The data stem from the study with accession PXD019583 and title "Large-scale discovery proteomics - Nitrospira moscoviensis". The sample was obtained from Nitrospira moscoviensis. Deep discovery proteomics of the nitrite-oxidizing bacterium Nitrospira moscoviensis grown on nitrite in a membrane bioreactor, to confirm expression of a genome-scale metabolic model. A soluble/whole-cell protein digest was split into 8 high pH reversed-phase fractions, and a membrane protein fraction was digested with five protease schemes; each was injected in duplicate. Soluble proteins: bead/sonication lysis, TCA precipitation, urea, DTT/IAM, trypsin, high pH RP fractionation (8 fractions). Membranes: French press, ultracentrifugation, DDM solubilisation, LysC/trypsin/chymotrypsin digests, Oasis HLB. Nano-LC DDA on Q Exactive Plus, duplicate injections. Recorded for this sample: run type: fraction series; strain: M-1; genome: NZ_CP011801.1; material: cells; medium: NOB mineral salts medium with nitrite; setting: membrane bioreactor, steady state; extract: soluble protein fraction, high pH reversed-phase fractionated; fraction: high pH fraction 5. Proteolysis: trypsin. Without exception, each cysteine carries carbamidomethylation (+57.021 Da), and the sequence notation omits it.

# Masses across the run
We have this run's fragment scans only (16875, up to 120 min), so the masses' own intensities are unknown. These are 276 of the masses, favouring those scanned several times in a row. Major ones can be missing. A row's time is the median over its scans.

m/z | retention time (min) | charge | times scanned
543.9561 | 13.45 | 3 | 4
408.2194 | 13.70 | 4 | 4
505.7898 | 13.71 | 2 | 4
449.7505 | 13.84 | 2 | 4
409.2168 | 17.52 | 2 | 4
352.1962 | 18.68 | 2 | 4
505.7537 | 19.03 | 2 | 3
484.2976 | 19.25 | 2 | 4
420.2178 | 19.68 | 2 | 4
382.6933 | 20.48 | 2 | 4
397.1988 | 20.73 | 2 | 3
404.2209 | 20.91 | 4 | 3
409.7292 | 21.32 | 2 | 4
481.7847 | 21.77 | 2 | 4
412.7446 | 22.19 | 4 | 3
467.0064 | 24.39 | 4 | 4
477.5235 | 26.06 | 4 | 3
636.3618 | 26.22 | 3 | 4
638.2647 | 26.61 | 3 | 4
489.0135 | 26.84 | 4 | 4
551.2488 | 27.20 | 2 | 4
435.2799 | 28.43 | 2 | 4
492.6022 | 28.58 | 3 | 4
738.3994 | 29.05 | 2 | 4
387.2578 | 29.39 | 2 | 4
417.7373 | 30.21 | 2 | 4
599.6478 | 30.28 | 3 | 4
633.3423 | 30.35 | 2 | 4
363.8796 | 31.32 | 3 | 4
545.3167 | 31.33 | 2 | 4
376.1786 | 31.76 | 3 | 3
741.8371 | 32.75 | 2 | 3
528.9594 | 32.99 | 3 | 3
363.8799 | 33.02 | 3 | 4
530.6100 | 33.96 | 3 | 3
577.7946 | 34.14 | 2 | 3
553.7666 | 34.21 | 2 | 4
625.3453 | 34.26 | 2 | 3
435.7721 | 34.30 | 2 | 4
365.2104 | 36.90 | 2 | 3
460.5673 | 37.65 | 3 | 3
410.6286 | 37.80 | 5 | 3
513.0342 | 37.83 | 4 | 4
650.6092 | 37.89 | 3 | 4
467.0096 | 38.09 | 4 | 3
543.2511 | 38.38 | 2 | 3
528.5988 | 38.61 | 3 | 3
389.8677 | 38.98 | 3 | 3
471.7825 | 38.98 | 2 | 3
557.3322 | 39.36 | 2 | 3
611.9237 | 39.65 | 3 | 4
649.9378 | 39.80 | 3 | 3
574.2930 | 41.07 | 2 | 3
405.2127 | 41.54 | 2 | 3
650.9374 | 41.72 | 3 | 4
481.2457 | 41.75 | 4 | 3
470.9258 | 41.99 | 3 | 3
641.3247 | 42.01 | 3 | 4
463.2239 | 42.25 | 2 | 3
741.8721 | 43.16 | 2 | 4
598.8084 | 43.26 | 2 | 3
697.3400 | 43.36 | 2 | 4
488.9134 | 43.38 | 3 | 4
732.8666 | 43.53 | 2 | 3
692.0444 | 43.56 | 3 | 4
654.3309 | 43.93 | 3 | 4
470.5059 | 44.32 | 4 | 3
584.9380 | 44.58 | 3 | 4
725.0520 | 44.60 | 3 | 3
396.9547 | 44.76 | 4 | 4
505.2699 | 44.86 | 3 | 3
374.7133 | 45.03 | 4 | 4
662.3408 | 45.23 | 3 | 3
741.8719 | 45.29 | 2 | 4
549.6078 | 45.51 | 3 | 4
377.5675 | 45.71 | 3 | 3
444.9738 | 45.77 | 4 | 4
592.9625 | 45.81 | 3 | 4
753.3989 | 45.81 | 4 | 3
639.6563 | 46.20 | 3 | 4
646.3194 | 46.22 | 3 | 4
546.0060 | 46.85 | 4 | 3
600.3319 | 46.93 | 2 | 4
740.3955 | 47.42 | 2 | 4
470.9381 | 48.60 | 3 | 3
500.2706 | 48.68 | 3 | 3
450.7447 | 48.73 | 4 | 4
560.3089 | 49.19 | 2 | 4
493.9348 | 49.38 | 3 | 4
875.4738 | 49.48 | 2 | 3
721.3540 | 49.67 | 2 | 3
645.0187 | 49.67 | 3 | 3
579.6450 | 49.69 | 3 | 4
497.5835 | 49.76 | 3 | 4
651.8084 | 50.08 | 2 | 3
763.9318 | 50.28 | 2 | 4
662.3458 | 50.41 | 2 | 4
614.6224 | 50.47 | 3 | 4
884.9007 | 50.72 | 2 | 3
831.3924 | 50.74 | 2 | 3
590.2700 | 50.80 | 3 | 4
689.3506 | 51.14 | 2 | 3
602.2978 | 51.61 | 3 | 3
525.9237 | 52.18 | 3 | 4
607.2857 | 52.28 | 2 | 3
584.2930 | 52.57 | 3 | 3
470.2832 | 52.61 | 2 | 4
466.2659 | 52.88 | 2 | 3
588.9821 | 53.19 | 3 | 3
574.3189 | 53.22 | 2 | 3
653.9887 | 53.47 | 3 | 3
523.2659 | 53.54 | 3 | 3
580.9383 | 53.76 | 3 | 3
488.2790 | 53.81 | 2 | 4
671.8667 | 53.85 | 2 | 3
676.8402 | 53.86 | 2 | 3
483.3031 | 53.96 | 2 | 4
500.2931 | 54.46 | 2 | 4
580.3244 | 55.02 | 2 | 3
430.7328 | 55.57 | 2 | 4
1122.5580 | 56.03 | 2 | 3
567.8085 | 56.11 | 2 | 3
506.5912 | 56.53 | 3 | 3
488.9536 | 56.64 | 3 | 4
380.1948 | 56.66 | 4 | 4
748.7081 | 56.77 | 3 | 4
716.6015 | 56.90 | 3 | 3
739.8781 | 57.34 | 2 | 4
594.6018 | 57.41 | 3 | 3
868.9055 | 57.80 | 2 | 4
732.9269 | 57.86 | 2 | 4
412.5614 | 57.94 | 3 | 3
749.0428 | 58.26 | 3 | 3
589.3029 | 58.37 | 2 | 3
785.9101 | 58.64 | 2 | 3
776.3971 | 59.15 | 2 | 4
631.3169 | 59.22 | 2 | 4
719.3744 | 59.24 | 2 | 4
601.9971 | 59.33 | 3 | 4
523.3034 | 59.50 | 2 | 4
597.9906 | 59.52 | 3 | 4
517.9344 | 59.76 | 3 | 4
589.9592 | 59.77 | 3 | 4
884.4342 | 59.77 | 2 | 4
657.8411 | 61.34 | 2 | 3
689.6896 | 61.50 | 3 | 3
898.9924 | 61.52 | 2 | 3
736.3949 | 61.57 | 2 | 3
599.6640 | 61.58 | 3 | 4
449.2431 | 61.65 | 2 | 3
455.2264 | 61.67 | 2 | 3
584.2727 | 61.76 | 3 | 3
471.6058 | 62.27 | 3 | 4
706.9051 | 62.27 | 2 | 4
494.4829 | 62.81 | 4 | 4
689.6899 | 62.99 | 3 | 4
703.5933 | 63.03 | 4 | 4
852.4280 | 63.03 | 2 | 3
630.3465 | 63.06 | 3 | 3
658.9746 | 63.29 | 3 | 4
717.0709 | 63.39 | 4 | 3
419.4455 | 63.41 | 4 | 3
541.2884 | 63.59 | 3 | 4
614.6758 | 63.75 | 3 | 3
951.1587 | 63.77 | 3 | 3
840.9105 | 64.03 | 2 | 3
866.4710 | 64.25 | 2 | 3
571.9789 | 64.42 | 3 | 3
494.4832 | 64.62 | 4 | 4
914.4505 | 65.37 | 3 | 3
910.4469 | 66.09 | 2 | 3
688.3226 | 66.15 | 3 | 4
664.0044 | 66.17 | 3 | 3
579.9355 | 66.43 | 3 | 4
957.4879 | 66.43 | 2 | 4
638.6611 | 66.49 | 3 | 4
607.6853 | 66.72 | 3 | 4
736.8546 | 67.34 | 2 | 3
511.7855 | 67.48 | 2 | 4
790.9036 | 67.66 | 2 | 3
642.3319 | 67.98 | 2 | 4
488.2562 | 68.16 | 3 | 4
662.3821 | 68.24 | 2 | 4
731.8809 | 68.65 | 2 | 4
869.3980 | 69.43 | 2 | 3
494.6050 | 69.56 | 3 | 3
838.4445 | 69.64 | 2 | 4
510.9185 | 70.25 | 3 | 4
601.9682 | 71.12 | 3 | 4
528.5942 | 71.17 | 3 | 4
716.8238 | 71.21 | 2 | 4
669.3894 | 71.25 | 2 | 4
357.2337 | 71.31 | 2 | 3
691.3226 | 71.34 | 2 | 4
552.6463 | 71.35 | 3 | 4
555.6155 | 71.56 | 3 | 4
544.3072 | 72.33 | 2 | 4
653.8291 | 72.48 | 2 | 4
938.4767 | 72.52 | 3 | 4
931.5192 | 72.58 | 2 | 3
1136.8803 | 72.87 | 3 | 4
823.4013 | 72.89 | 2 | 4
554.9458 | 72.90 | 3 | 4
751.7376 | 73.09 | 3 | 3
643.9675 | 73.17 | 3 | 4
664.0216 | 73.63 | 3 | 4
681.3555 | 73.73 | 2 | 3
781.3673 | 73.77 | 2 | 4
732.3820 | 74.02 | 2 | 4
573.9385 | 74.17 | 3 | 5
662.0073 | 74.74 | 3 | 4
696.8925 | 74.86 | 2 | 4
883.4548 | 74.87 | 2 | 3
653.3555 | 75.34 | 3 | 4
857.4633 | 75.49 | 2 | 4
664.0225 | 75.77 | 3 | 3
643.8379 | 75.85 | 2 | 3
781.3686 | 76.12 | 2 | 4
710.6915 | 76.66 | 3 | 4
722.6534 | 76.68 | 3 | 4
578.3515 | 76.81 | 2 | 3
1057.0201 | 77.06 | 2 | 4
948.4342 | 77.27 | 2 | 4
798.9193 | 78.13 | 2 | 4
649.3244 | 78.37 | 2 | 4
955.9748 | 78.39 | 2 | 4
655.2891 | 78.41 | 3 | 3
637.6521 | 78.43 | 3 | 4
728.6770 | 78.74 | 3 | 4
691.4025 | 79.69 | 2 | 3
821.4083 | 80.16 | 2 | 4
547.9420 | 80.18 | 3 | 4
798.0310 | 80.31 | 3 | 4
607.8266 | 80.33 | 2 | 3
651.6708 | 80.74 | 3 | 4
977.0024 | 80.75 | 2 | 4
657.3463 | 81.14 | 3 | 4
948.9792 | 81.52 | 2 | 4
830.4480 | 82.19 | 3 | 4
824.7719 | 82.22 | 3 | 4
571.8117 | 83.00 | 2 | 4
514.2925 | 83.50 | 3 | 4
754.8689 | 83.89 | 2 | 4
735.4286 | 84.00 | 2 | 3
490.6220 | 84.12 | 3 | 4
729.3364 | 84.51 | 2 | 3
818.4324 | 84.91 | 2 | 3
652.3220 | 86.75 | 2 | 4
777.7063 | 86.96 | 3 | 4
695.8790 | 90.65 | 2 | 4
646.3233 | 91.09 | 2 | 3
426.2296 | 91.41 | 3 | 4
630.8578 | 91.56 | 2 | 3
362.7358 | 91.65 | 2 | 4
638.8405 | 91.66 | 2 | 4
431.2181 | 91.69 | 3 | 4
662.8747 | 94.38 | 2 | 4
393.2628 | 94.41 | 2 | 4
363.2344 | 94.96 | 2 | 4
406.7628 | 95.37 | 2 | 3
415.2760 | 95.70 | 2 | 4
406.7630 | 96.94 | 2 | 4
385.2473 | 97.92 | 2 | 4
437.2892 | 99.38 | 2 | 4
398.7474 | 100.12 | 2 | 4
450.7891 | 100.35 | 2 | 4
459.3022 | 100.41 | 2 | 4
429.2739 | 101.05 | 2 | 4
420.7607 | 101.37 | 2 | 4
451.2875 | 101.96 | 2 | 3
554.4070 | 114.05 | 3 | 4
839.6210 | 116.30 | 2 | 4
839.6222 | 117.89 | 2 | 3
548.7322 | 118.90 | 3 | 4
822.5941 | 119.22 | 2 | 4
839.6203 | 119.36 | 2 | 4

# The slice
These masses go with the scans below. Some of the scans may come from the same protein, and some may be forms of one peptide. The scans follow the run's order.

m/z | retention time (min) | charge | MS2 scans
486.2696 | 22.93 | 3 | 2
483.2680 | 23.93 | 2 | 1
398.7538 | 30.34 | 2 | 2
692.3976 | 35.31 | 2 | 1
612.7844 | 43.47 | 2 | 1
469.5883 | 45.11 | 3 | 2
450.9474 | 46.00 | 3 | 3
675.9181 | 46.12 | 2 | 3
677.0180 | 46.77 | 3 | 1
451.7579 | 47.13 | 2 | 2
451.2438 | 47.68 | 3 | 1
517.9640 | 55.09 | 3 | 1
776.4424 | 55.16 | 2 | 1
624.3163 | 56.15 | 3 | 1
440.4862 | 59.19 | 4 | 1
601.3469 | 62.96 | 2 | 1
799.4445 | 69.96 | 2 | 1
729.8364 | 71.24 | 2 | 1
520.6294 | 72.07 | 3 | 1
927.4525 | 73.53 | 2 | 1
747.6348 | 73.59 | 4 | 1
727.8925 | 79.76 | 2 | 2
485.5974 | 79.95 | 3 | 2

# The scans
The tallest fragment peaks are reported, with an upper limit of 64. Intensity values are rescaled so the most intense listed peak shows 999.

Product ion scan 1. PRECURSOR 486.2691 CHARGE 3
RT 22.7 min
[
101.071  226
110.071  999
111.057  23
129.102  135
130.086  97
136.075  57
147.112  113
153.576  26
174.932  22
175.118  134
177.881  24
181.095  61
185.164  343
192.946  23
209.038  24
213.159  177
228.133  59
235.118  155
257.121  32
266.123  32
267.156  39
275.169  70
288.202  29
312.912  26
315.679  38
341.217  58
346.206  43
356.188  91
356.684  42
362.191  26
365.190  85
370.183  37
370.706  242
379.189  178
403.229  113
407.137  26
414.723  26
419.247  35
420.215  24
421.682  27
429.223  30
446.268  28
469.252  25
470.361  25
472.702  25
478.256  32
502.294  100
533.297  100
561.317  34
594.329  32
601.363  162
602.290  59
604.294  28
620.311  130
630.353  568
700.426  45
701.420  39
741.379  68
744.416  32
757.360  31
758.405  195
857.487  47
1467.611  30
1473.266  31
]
Annotation: 147.112 -> y1, 275.169 -> y3, 346.206 -> y4, 403.229 -> y5, 502.294 -> y6, 601.363 -> y7, 700.426 -> y8, 419.247 -> y9(2+), 561.317 -> y12(2+), 235.118 -> b2, 620.311 -> b6, 757.360 -> b7, 379.189 -> b7(2+), 478.256 -> b9(2+), 129.102 -> y1-18, 130.086 -> y1-17, 370.183 -> b7-18(2+), 469.252 -> b9-18(2+), 228.133 -> int VGA, 257.121 -> int GAGA, 110.071 -> imm. H
Best candidate: HPTLGNHVVVGAGAK
Conf.: 99%
Likely interfering peptide: IVQPSGTIR (2+), giving 175.118 -> y1, 213.159 -> b2, 288.202 -> y2, 341.217 -> b3, 446.268 -> y4, 533.297 -> y5, 630.353 -> y6

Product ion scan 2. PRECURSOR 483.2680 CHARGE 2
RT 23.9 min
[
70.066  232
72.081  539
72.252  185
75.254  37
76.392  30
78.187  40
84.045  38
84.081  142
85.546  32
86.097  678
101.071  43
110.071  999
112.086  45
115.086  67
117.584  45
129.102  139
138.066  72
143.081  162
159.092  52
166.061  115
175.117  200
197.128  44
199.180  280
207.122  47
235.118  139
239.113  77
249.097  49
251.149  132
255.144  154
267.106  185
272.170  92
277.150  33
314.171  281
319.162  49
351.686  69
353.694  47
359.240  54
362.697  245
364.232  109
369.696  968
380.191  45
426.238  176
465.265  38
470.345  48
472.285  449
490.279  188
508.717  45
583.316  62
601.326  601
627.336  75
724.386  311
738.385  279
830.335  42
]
Annotation: 175.117 -> y1, 359.240 -> y3, 490.279 -> y4, 627.336 -> y5, 314.171 -> y5(2+), 724.386 -> y6, 362.697 -> y6(2+), 143.081 -> b2, 351.686 -> b7-18(2+), 115.086 -> a2, 197.128 -> int VP, 207.122 -> int PH-28, 235.118 -> int PH, 70.066 -> imm. P, 72.081 -> imm. V, 86.097 -> imm. L/I, 110.071 -> imm. H, 112.086 -> imm. R-17
Best candidate: AAVPHMLAR
Conf.: 99%
Likely interfering peptide: LLHELSPR (2+), giving 272.170 -> y2, 364.232 -> b3, 472.285 -> y4, 601.326 -> y5, 738.385 -> y6

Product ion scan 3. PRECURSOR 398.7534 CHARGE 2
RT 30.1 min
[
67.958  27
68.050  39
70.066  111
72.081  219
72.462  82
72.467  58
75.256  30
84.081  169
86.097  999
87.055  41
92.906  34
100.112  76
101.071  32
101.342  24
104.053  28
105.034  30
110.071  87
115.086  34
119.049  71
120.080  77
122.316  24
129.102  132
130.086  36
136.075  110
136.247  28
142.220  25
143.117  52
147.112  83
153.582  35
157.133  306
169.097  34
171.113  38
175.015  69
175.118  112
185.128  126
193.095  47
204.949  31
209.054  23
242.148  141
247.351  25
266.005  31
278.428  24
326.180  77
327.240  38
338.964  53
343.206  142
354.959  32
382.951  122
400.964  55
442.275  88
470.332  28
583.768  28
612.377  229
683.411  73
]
Annotation: 175.118 -> y1, 343.206 -> y3, 442.275 -> y4, 612.377 -> y6, 683.411 -> y7, 185.128 -> b2, 242.148 -> b3, 326.180 -> y3-17, 157.133 -> a2, 143.117 -> int GL-28, 169.097 -> int PA, 171.113 -> int GL, 70.066 -> imm. P, 72.081 -> imm. V, 86.097 -> imm. L/I
Best candidate: LAGLVPAR
Conf.: 99%

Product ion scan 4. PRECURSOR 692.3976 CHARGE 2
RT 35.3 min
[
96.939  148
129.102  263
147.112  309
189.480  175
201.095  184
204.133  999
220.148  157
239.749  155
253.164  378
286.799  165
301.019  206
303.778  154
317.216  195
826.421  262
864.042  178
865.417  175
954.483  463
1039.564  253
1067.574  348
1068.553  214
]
Annotation: 147.112 -> y1, 204.133 -> y2, 317.216 -> y3, 954.483 -> b9, 1067.574 -> b10, 129.102 -> y1-18, 253.164 -> b2-17
Best candidate: IRPGVTSDQLIGK
Conf.: 90%

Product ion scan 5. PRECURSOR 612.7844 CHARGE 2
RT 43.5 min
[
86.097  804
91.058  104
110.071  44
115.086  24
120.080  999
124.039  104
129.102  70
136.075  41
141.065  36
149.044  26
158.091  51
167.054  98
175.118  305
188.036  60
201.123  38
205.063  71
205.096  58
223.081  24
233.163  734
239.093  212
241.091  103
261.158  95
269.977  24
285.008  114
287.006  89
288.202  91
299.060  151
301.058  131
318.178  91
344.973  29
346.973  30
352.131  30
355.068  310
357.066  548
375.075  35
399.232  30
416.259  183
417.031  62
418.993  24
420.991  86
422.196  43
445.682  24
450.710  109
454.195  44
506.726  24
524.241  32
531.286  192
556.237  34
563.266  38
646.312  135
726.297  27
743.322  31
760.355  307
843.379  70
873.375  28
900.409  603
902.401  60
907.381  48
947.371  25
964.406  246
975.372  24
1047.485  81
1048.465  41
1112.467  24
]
Annotation: 175.118 -> y1, 288.202 -> y2, 416.259 -> y3, 531.286 -> y4, 646.312 -> y5, 760.355 -> y6, 907.381 -> y7, 454.195 -> y7(2+), 964.406 -> y8, 556.237 -> y9(2+), 261.158 -> b2, 318.178 -> b3, 158.091 -> y1-17, 399.232 -> y3-17, 743.322 -> y6-17, 422.196 -> y7-64(2+), 445.682 -> y7-17(2+), 900.409 -> y8-64, 1047.485 -> y9-64, 524.241 -> y9-64(2+), 233.163 -> a2, 205.063 -> int GM[Oxidation], 205.096 -> int FG, 352.131 -> int FGM[Oxidation], 86.097 -> imm. L/I, 120.080 -> imm. F
Best candidate: LFGM[Oxidation]NDDQIR
Conf.: 99%

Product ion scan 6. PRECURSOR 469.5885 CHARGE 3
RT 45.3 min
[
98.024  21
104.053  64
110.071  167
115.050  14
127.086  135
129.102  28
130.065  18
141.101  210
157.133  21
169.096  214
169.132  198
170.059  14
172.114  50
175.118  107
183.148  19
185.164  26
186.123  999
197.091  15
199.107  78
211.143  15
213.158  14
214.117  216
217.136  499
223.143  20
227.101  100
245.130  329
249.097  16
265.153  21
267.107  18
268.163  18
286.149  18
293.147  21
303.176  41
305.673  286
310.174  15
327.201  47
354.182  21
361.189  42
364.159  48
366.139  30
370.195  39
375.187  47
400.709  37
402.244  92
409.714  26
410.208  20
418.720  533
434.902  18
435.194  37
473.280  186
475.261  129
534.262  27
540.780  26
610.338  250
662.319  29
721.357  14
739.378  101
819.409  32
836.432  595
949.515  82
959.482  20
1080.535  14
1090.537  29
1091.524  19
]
Annotation: 175.118 -> y1, 303.176 -> y2, 402.244 -> y3, 473.280 -> y4, 610.338 -> y5, 305.673 -> y5(2+), 739.378 -> y6, 370.195 -> y6(2+), 836.432 -> y7, 418.720 -> y7(2+), 949.515 -> y8, 475.261 -> y8(2+), 540.780 -> y9(2+), 214.117 -> b2, 327.201 -> b3, 286.149 -> y2-17, 361.189 -> y6-18(2+), 819.409 -> y7-17, 409.714 -> y7-18(2+), 410.208 -> y7-17(2+), 197.091 -> b2-17, 310.174 -> b3-17, 186.123 -> a2, 183.148 -> int LP-28, 185.164 -> int VL-28, 199.107 -> int PE-28, 211.143 -> int LP, 213.158 -> int VL, 217.136 -> int LM-28, 227.101 -> int PE, 245.130 -> int LM, 249.097 -> int EH-18, 267.107 -> int EH, 364.159 -> int PEH, 435.194 -> int PEHA, 534.262 -> int PEHAV, 662.319 -> int PEHAVQ, 104.053 -> imm. M, 110.071 -> imm. H
Best candidate: NVLMLPEHAVQR
Conf.: 99%

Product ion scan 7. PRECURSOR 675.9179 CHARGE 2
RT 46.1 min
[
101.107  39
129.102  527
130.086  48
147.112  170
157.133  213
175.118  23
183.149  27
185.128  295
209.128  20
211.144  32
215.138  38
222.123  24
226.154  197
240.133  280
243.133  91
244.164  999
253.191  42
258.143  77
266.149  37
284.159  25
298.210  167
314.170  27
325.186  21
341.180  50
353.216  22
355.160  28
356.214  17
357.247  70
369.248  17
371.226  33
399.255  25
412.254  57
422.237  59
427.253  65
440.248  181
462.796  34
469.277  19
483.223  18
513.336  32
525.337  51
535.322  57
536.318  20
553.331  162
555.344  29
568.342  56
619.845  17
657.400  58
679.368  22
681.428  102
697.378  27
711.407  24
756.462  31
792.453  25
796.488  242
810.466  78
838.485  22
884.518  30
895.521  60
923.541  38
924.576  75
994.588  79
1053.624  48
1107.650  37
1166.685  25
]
Annotation: 147.112 -> y1, 244.164 -> y2, 357.247 -> y3, 513.336 -> y5, 796.488 -> y8, 924.576 -> y9, 462.796 -> y9(2+), 1053.624 -> y10, 185.128 -> b2, 298.210 -> b3, 427.253 -> b4, 555.344 -> b5, 895.521 -> b9, 994.588 -> b10, 129.102 -> y1-18, 130.086 -> y1-17, 226.154 -> y2-18, 681.428 -> y7-18, 157.133 -> a2, 399.255 -> a4, 183.149 -> int IP-28, 211.144 -> int IP, 215.138 -> int IE-28, 240.133 -> int EK-18, 243.133 -> int IE, 258.143 -> int EK, 266.149 -> int PSV-18, 284.159 -> int PSV, 341.180 -> int PSVG, 353.216 -> int IEK-18, 356.214 -> int LIE, 369.248 -> int VGVI, 371.226 -> int IEK, 412.254 -> int KPSV, 440.248 -> int PSVGV, 553.331 -> int PSVGVI, 101.107 -> imm. K
Best candidate: ALIEKPSVGVIPK
Conf.: 99%

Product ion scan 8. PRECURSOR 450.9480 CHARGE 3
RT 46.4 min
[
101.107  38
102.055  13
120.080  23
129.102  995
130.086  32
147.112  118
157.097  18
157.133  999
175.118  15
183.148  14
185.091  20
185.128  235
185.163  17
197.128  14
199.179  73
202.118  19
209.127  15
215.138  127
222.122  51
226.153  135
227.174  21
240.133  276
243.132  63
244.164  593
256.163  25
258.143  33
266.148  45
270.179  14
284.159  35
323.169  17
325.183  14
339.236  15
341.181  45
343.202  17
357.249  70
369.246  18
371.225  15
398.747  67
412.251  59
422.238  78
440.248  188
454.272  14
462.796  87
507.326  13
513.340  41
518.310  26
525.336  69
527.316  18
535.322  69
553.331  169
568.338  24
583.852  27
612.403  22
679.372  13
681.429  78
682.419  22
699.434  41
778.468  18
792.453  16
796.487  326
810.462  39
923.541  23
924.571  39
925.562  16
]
The same neutral mass as scan 7, at another charge and at about the same time. The peaks in common include scan 7's b2, y1, y2, y3, y5, y8, y9 and y9(2+).
Annotation: 147.112 -> y1, 244.164 -> y2, 357.249 -> y3, 513.340 -> y5, 612.403 -> y6, 699.434 -> y7, 796.487 -> y8, 398.747 -> y8(2+), 924.571 -> y9, 462.796 -> y9(2+), 527.316 -> y10(2+), 583.852 -> y11(2+), 185.128 -> b2, 129.102 -> y1-18, 130.086 -> y1-17, 226.153 -> y2-18, 339.236 -> y3-18, 681.429 -> y7-18, 682.419 -> y7-17, 778.468 -> y8-18, 518.310 -> y10-18(2+), 157.133 -> a2, 157.097 -> int VG, 185.091 -> int PS, 199.179 -> int LI-28, 215.138 -> int IE-28, 227.174 -> int LI, 240.133 -> int EK-18, 243.132 -> int IE, 256.163 -> int VGV, 258.143 -> int EK, 266.148 -> int PSV-18, 270.179 -> int GVI, 284.159 -> int PSV, 341.181 -> int PSVG, 369.246 -> int VGVI, 371.225 -> int IEK, 412.251 -> int KPSV, 440.248 -> int PSVGV, 553.331 -> int PSVGVI, 101.107 -> imm. K, 102.055 -> imm. E
Best candidate: ALIEKPSVGVIPK
Conf.: 99%

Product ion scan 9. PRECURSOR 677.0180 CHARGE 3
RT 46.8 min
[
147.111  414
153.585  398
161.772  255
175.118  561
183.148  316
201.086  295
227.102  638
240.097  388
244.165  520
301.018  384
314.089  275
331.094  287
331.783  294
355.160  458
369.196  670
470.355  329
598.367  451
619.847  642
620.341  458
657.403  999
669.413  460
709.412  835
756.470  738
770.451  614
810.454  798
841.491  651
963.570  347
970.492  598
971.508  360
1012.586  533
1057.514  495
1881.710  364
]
Annotation: 175.118 -> y1, 369.196 -> y3, 709.412 -> y7, 810.454 -> y8, 970.492 -> y9, 1057.514 -> y10, 598.367 -> b5, 669.413 -> b6, 770.451 -> b7, 841.491 -> b8
Best candidate: RQLTVATAESCTGGLIGHR isolated at M+2
Conf.: 99%

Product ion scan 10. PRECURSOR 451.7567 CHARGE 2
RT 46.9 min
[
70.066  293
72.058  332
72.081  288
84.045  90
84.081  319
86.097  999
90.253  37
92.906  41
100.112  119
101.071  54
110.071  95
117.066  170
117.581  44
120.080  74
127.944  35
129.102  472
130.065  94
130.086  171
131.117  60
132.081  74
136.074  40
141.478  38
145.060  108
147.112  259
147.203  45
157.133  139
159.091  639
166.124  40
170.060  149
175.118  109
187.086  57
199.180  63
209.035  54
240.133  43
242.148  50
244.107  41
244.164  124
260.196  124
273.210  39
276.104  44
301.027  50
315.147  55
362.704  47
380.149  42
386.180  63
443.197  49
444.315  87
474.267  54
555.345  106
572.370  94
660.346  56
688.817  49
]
Annotation: 147.112 -> y1, 260.196 -> y2, 444.315 -> y4, 572.370 -> y5, 145.060 -> b2, 129.102 -> y1-18, 130.086 -> y1-17, 555.345 -> y5-17, 117.066 -> a2, 244.107 -> int GW, 386.180 -> int WQA, 84.045 -> imm. Q-17, 84.081 -> imm. K-17, 86.097 -> imm. L/I, 101.071 -> imm. Q, 159.091 -> imm. W
Best candidate: SGWQAIIK
Conf.: 99%

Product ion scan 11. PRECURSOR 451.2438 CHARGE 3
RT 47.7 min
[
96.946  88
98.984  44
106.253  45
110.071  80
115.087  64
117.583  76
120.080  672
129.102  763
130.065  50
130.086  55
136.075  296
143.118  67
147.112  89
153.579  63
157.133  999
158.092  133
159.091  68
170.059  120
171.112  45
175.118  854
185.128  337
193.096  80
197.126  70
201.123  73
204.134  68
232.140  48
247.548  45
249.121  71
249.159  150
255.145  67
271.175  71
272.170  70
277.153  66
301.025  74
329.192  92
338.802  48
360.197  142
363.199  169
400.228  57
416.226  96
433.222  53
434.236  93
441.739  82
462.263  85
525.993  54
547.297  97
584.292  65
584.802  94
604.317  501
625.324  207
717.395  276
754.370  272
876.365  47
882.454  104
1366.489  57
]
Annotation: 175.118 -> y1, 363.199 -> y3, 462.263 -> y4, 625.324 -> y5, 754.370 -> y6, 882.454 -> y7, 441.739 -> y7(2+), 185.128 -> b2, 158.092 -> y1-17, 433.222 -> y7-17(2+), 157.133 -> a2, 143.118 -> int GL-28, 171.112 -> int GL, 136.075 -> imm. Y
Best candidate: ALDGLKEYVSTR
Conf.: 99%

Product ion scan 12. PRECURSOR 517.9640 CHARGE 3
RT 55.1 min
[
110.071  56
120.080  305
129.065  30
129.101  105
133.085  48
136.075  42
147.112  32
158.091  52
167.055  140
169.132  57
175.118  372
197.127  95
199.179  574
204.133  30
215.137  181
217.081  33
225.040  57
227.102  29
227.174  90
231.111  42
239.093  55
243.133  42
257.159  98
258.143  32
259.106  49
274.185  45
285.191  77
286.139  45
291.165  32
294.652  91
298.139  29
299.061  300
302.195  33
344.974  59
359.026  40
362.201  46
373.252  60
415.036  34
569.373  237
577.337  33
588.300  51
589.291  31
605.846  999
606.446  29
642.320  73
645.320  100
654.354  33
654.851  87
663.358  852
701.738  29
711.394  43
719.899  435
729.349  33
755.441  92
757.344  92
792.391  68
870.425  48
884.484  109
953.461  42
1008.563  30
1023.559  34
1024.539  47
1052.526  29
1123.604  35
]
Annotation: 175.118 -> y1, 274.185 -> y2, 373.252 -> y3, 569.373 -> y5, 285.191 -> y5(2+), 755.441 -> y7, 884.484 -> y8, 577.337 -> y10(2+), 605.846 -> y11(2+), 663.358 -> y12(2+), 719.899 -> y13(2+), 227.174 -> b2, 158.091 -> y1-17, 257.159 -> y2-17, 1023.559 -> y9-17, 654.354 -> y12-18(2+), 654.851 -> y12-17(2+), 711.394 -> y13-17(2+), 199.179 -> a2, 169.132 -> int PV-28, 197.127 -> int PV, 227.102 -> int EP, 286.139 -> int LDG
Best candidate: ILDGLREGEPVVVR
Conf.: 99%

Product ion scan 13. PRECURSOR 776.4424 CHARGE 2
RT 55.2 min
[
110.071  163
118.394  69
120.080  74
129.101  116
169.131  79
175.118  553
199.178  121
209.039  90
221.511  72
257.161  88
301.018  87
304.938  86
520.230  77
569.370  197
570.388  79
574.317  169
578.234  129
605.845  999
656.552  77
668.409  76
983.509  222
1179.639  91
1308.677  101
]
The same neutral mass as scan 12, in a different charge state and at about the same time. Recurring here: that scan's y1, y5 and y11(2+).
Annotation: 175.118 -> y1, 569.370 -> y5, 605.845 -> y11(2+), 668.409 -> b6, 983.509 -> b9, 1179.639 -> b11, 257.161 -> y2-17, 1308.677 -> y12-17, 199.178 -> a2
Best candidate: ILDGLREGEPVVVR
Conf.: 90%

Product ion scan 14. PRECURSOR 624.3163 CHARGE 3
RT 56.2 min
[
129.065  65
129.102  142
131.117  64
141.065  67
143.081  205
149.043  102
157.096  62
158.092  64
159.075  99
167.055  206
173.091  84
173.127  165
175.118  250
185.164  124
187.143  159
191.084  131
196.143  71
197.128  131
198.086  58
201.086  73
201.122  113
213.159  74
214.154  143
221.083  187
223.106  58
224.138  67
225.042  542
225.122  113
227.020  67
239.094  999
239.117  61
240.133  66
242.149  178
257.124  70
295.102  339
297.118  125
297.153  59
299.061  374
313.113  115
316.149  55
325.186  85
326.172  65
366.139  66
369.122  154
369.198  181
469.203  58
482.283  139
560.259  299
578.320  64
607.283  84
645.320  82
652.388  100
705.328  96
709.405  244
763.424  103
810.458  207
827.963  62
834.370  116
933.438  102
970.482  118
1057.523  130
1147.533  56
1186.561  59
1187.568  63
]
Annotation: 175.118 -> y1, 369.198 -> y3, 482.283 -> y4, 652.388 -> y6, 709.405 -> y7, 810.458 -> y8, 970.482 -> y9, 1057.523 -> y10, 1186.561 -> y11, 242.149 -> b2, 158.092 -> y1-17, 224.138 -> b2-18, 225.122 -> b2-17, 325.186 -> b3-18, 326.172 -> b3-17, 214.154 -> a2, 1187.568 -> y11 13C
Best candidate: QLTVATAESCTGGLIGHR
Conf.: 99%

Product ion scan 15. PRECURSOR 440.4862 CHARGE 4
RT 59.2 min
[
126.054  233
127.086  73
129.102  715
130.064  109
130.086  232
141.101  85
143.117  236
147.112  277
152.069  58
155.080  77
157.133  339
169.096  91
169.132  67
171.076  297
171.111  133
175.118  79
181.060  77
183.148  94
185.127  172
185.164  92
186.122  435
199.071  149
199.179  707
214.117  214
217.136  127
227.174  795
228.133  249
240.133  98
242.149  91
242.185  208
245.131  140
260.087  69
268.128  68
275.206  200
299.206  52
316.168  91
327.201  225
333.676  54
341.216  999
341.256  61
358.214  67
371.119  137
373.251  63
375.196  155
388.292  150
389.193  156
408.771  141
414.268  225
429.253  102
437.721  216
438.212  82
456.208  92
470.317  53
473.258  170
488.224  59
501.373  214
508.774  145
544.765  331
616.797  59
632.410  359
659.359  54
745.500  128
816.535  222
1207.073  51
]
Annotation: none
Best candidate: no peptide assigned

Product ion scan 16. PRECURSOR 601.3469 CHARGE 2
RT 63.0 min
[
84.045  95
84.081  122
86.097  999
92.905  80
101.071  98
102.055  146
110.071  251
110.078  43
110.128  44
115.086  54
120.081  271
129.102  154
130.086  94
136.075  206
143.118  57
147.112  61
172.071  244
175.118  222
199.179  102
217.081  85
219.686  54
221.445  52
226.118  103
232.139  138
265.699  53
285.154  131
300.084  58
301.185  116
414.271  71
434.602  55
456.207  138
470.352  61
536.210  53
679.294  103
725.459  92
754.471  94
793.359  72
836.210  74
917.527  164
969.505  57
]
Annotation: 147.112 -> y1, 301.185 -> y3, 414.271 -> y4, 754.471 -> y8, 917.527 -> y9, 172.071 -> b2, 285.154 -> b3, 129.102 -> y1-18, 130.086 -> y1-17, 84.081 -> imm. K-17, 86.097 -> imm. L/I, 136.075 -> imm. Y
Best candidate: NGLYGALVIGPK
Conf.: 99%

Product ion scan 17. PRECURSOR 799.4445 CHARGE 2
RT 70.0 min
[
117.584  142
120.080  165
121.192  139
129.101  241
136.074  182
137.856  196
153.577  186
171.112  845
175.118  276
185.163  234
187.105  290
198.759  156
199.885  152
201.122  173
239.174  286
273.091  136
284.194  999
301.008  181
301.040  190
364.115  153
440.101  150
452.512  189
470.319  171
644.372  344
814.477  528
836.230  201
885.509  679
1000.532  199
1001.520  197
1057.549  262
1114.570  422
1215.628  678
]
Annotation: 175.118 -> y1, 644.372 -> y6, 814.477 -> y8, 885.509 -> y9, 1000.532 -> y10, 1057.549 -> y11, 1114.570 -> y12, 1215.628 -> y13, 171.112 -> b2, 284.194 -> b3, 201.122 -> int VT
Best candidate: VALVTGGN[Deamidated]AGIGEAIVR
Conf.: 99%

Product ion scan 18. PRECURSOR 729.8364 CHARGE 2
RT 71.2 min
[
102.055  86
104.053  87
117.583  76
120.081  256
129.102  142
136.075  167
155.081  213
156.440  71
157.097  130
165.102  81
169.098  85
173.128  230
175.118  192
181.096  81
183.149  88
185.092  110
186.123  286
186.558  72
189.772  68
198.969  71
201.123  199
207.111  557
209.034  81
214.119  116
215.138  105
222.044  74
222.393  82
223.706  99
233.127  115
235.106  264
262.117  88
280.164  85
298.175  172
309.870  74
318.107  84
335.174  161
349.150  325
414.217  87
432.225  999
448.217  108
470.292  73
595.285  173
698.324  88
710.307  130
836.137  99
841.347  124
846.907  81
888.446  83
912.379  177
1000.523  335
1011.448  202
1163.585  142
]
Annotation: 335.174 -> y3, 432.225 -> y4, 595.285 -> y5, 710.307 -> y6, 841.347 -> y7, 912.379 -> y8, 1011.448 -> y9, 235.106 -> b2, 349.150 -> b3, 448.217 -> b4, 129.102 -> y1-18, 414.217 -> y4-18, 207.111 -> a2, 155.081 -> int PG, 186.123 -> int NV-28, 214.119 -> int NV, 262.117 -> int FN, 318.107 -> int AMD, 104.053 -> imm. M, 120.081 -> imm. F, 136.075 -> imm. Y
Best candidate: SFNVVAMDYPGMK
Conf.: 99%

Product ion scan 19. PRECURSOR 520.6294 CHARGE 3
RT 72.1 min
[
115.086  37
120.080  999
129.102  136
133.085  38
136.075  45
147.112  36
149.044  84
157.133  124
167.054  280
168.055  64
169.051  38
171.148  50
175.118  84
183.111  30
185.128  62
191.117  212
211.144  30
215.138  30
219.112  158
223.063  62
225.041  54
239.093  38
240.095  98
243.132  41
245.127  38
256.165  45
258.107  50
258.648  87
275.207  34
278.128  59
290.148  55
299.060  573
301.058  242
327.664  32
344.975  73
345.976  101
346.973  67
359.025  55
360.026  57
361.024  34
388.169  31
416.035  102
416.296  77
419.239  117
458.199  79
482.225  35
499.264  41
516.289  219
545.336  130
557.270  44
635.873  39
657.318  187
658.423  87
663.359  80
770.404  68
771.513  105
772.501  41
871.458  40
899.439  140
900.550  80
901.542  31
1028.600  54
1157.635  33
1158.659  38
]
Annotation: 147.112 -> y1, 416.296 -> y3, 545.336 -> y4, 658.423 -> y5, 771.513 -> y6, 900.550 -> y7, 1028.600 -> y8, 1157.635 -> y9, 635.873 -> y10(2+), 219.112 -> b2, 290.148 -> b3, 129.102 -> y1-18, 191.117 -> a2, 256.165 -> int AAL, 120.080 -> imm. F
Best candidate: FAALEQELIELRK
Conf.: 99%
Likely interfering peptide: ERLEEIEFPPFR (3+), giving 175.118 -> y1, 419.239 -> y3, 516.289 -> y4, 657.318 -> b5, 663.359 -> y5, 770.404 -> b6, 899.439 -> b7

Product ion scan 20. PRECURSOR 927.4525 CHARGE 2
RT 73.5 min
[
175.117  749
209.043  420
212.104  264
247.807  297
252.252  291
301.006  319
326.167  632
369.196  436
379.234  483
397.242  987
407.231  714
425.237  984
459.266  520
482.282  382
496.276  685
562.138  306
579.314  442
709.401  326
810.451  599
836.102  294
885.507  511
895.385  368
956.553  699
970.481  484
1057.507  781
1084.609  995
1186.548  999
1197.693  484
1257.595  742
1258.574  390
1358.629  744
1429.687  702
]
Relative to scan 14, the neutral mass is about 17.04 Da lighter. The peaks in common include scan 14's y1, y3, y4, y7, y8, y9, y10 and y11.
Annotation: 175.117 -> y1, 369.196 -> y3, 482.282 -> y4, 709.401 -> y7, 810.451 -> y8, 970.481 -> y9, 1057.507 -> y10, 1186.548 -> y11, 1257.595 -> y12, 1358.629 -> y13, 1429.687 -> y14, 326.167 -> b3, 425.237 -> b4, 496.276 -> b5, 407.231 -> b4-18, 579.314 -> b6-18, 397.242 -> a4
Best candidate: [Gln->pyro-Glu]-QLTVATAESCTGGLIGHR
Conf.: 90%

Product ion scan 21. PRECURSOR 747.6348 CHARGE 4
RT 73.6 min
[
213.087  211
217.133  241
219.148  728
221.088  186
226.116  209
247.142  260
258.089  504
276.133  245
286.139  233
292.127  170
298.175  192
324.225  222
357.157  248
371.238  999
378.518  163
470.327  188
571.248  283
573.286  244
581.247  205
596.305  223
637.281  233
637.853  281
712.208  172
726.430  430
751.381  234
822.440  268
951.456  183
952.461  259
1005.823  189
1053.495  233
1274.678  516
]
Annotation: 371.238 -> y3, 751.381 -> y7, 951.456 -> y9, 1274.678 -> y12, 247.142 -> b2, 219.148 -> a2, 298.175 -> int PVT, 324.225 -> int PII, 357.157 -> int PCV, 571.248 -> int PCVVD, 952.461 -> y9 13C
Best candidate: VFQPCVVDKPEDPVTPIIEAHAGDPVR isolated at M+2
Conf.: 60%

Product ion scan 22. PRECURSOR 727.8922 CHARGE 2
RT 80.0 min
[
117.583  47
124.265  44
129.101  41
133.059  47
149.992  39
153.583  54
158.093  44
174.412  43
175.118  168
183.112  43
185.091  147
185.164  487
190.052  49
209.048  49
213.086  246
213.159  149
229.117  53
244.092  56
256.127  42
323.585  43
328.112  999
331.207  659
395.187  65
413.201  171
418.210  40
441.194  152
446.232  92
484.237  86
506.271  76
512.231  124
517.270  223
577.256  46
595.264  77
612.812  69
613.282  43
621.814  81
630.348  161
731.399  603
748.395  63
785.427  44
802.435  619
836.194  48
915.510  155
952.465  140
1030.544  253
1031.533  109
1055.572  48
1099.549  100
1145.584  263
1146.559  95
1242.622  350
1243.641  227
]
Annotation: 175.118 -> y1, 331.207 -> y3, 446.232 -> y4, 517.270 -> y5, 630.348 -> y6, 731.399 -> y7, 802.435 -> y8, 915.510 -> y9, 1030.544 -> y10, 1145.584 -> y11, 1242.622 -> y12, 621.814 -> y12(2+), 213.159 -> b2, 158.093 -> y1-17, 612.812 -> y12-18(2+), 185.164 -> a2, 185.091 -> int PD-28, 213.086 -> int PD, 229.117 -> int DL, 244.092 -> int ADG, 328.112 -> int PDD, 441.194 -> int LPDD, 512.231 -> int PDDLA, 613.282 -> int PDDLAT
Best candidate: VLPDDLATLADGVR
Conf.: 99%

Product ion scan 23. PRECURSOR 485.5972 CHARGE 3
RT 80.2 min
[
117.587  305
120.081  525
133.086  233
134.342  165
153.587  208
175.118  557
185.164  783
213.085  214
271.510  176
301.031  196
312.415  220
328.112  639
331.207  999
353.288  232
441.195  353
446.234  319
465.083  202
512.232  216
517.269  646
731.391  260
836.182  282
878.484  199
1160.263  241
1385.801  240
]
The same neutral mass as scan 22, at another charge and at about the same time. Recurring here: scan 22's y1, y3, y4 and y5.
Annotation: 175.118 -> y1, 331.207 -> y3, 446.234 -> y4, 517.269 -> y5, 185.164 -> a2, 213.085 -> int PD, 328.112 -> int PDD, 441.195 -> int LPDD, 512.232 -> int PDDLA
Best candidate: VLPDDLATLADGVR
Conf.: 90%

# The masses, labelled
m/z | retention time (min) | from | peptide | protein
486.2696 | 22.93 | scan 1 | HPTLGNHVVVGAGAK | cysE
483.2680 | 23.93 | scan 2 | AAVPHMLAR | fabG
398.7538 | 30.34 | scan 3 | LAGLVPAR | cinA
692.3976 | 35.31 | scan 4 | IRPGVTSDQLIGK | Plastocyanin-like domain-containing protein (A0A0K2GIY6)
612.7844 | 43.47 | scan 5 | LFGM[Oxidation]NDDQIR | Putative Heavy metal efflux system, membrane fusion protein (A0A0K2GDK0)
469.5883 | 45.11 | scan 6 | NVLMLPEHAVQR | Putative Heavy metal efflux system, membrane fusion protein (A0A0K2GDK0)
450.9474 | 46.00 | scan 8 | ALIEKPSVGVIPK | gspG
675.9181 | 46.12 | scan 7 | ALIEKPSVGVIPK | gspG
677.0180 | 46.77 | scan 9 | RQLTVATAESCTGGLIGHR isolated at M+2 | cinA
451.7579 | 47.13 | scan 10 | SGWQAIIK | Plastocyanin-like domain-containing protein (A0A0K2GIY6)
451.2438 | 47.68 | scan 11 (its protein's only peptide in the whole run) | ALDGLKEYVSTR | Putative Periplasmic chaperone Skp (A0A0K2GB62) (rests on one peptide)
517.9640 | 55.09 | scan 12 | ILDGLREGEPVVVR | Putative Heavy metal efflux system, membrane fusion protein (A0A0K2GDK0)
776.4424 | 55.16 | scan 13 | ILDGLREGEPVVVR | Putative Heavy metal efflux system, membrane fusion protein (A0A0K2GDK0)
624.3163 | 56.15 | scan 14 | QLTVATAESCTGGLIGHR | cinA
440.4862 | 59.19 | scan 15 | no label | -
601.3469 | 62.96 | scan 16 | NGLYGALVIGPK | Plastocyanin-like domain-containing protein (A0A0K2GIY6)
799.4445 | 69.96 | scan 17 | VALVTGGN[Deamidated]AGIGEAIVR | fabG
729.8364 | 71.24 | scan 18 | SFNVVAMDYPGMK | Plastocyanin-like domain-containing protein (A0A0K2GIY6)
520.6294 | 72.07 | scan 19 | FAALEQELIELRK | cysE
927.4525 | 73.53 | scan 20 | [Gln->pyro-Glu]-QLTVATAESCTGGLIGHR | cinA
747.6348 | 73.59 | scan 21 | VFQPCVVDKPEDPVTPIIEAHAGDPVR isolated at M+2 (uncertain) | Plastocyanin-like domain-containing protein (A0A0K2GIY6), if the peptide is right
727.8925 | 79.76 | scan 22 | VLPDDLATLADGVR | cinA
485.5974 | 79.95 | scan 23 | VLPDDLATLADGVR | cinA

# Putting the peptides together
- Scans 1 and 19: 2 peptides of Serine acetyltransferase (cysE, A0A0K2GG70). These scans cover residues 117-131 and 193-205 of its 216 residues.
- Scans 2 and 17: 2 peptides of 3-oxoacyl-[acyl-carrier-protein] reductase FabG (fabG, A0A0K2G7G5). These scans cover residues 8-24 and 125-133 of its 251 residues.
- Scans 3, 9, 14, 20, 22 and 23: 4 peptides of CinA-like protein (cinA, A0A0K2GDC1). These scans cover residues 211-218, 244-257 and 283-301 of its 430 residues.
- Scans 4, 10, 16 and 18: 4 peptides of Plastocyanin-like domain-containing protein (NITMOv2_4529, A0A0K2GIY6). These scans cover residues 316-323, 554-566, 1223-1235 and 1366-1377 of its 1610 residues. Scan 21 may belong here too.
- Scans 5, 6, 12 and 13: 3 peptides of Putative Heavy metal efflux system, membrane fusion protein (NITMOv2_2615, A0A0K2GDK0). These scans cover residues 224-233, 371-382 and 415-428 of its 442 residues.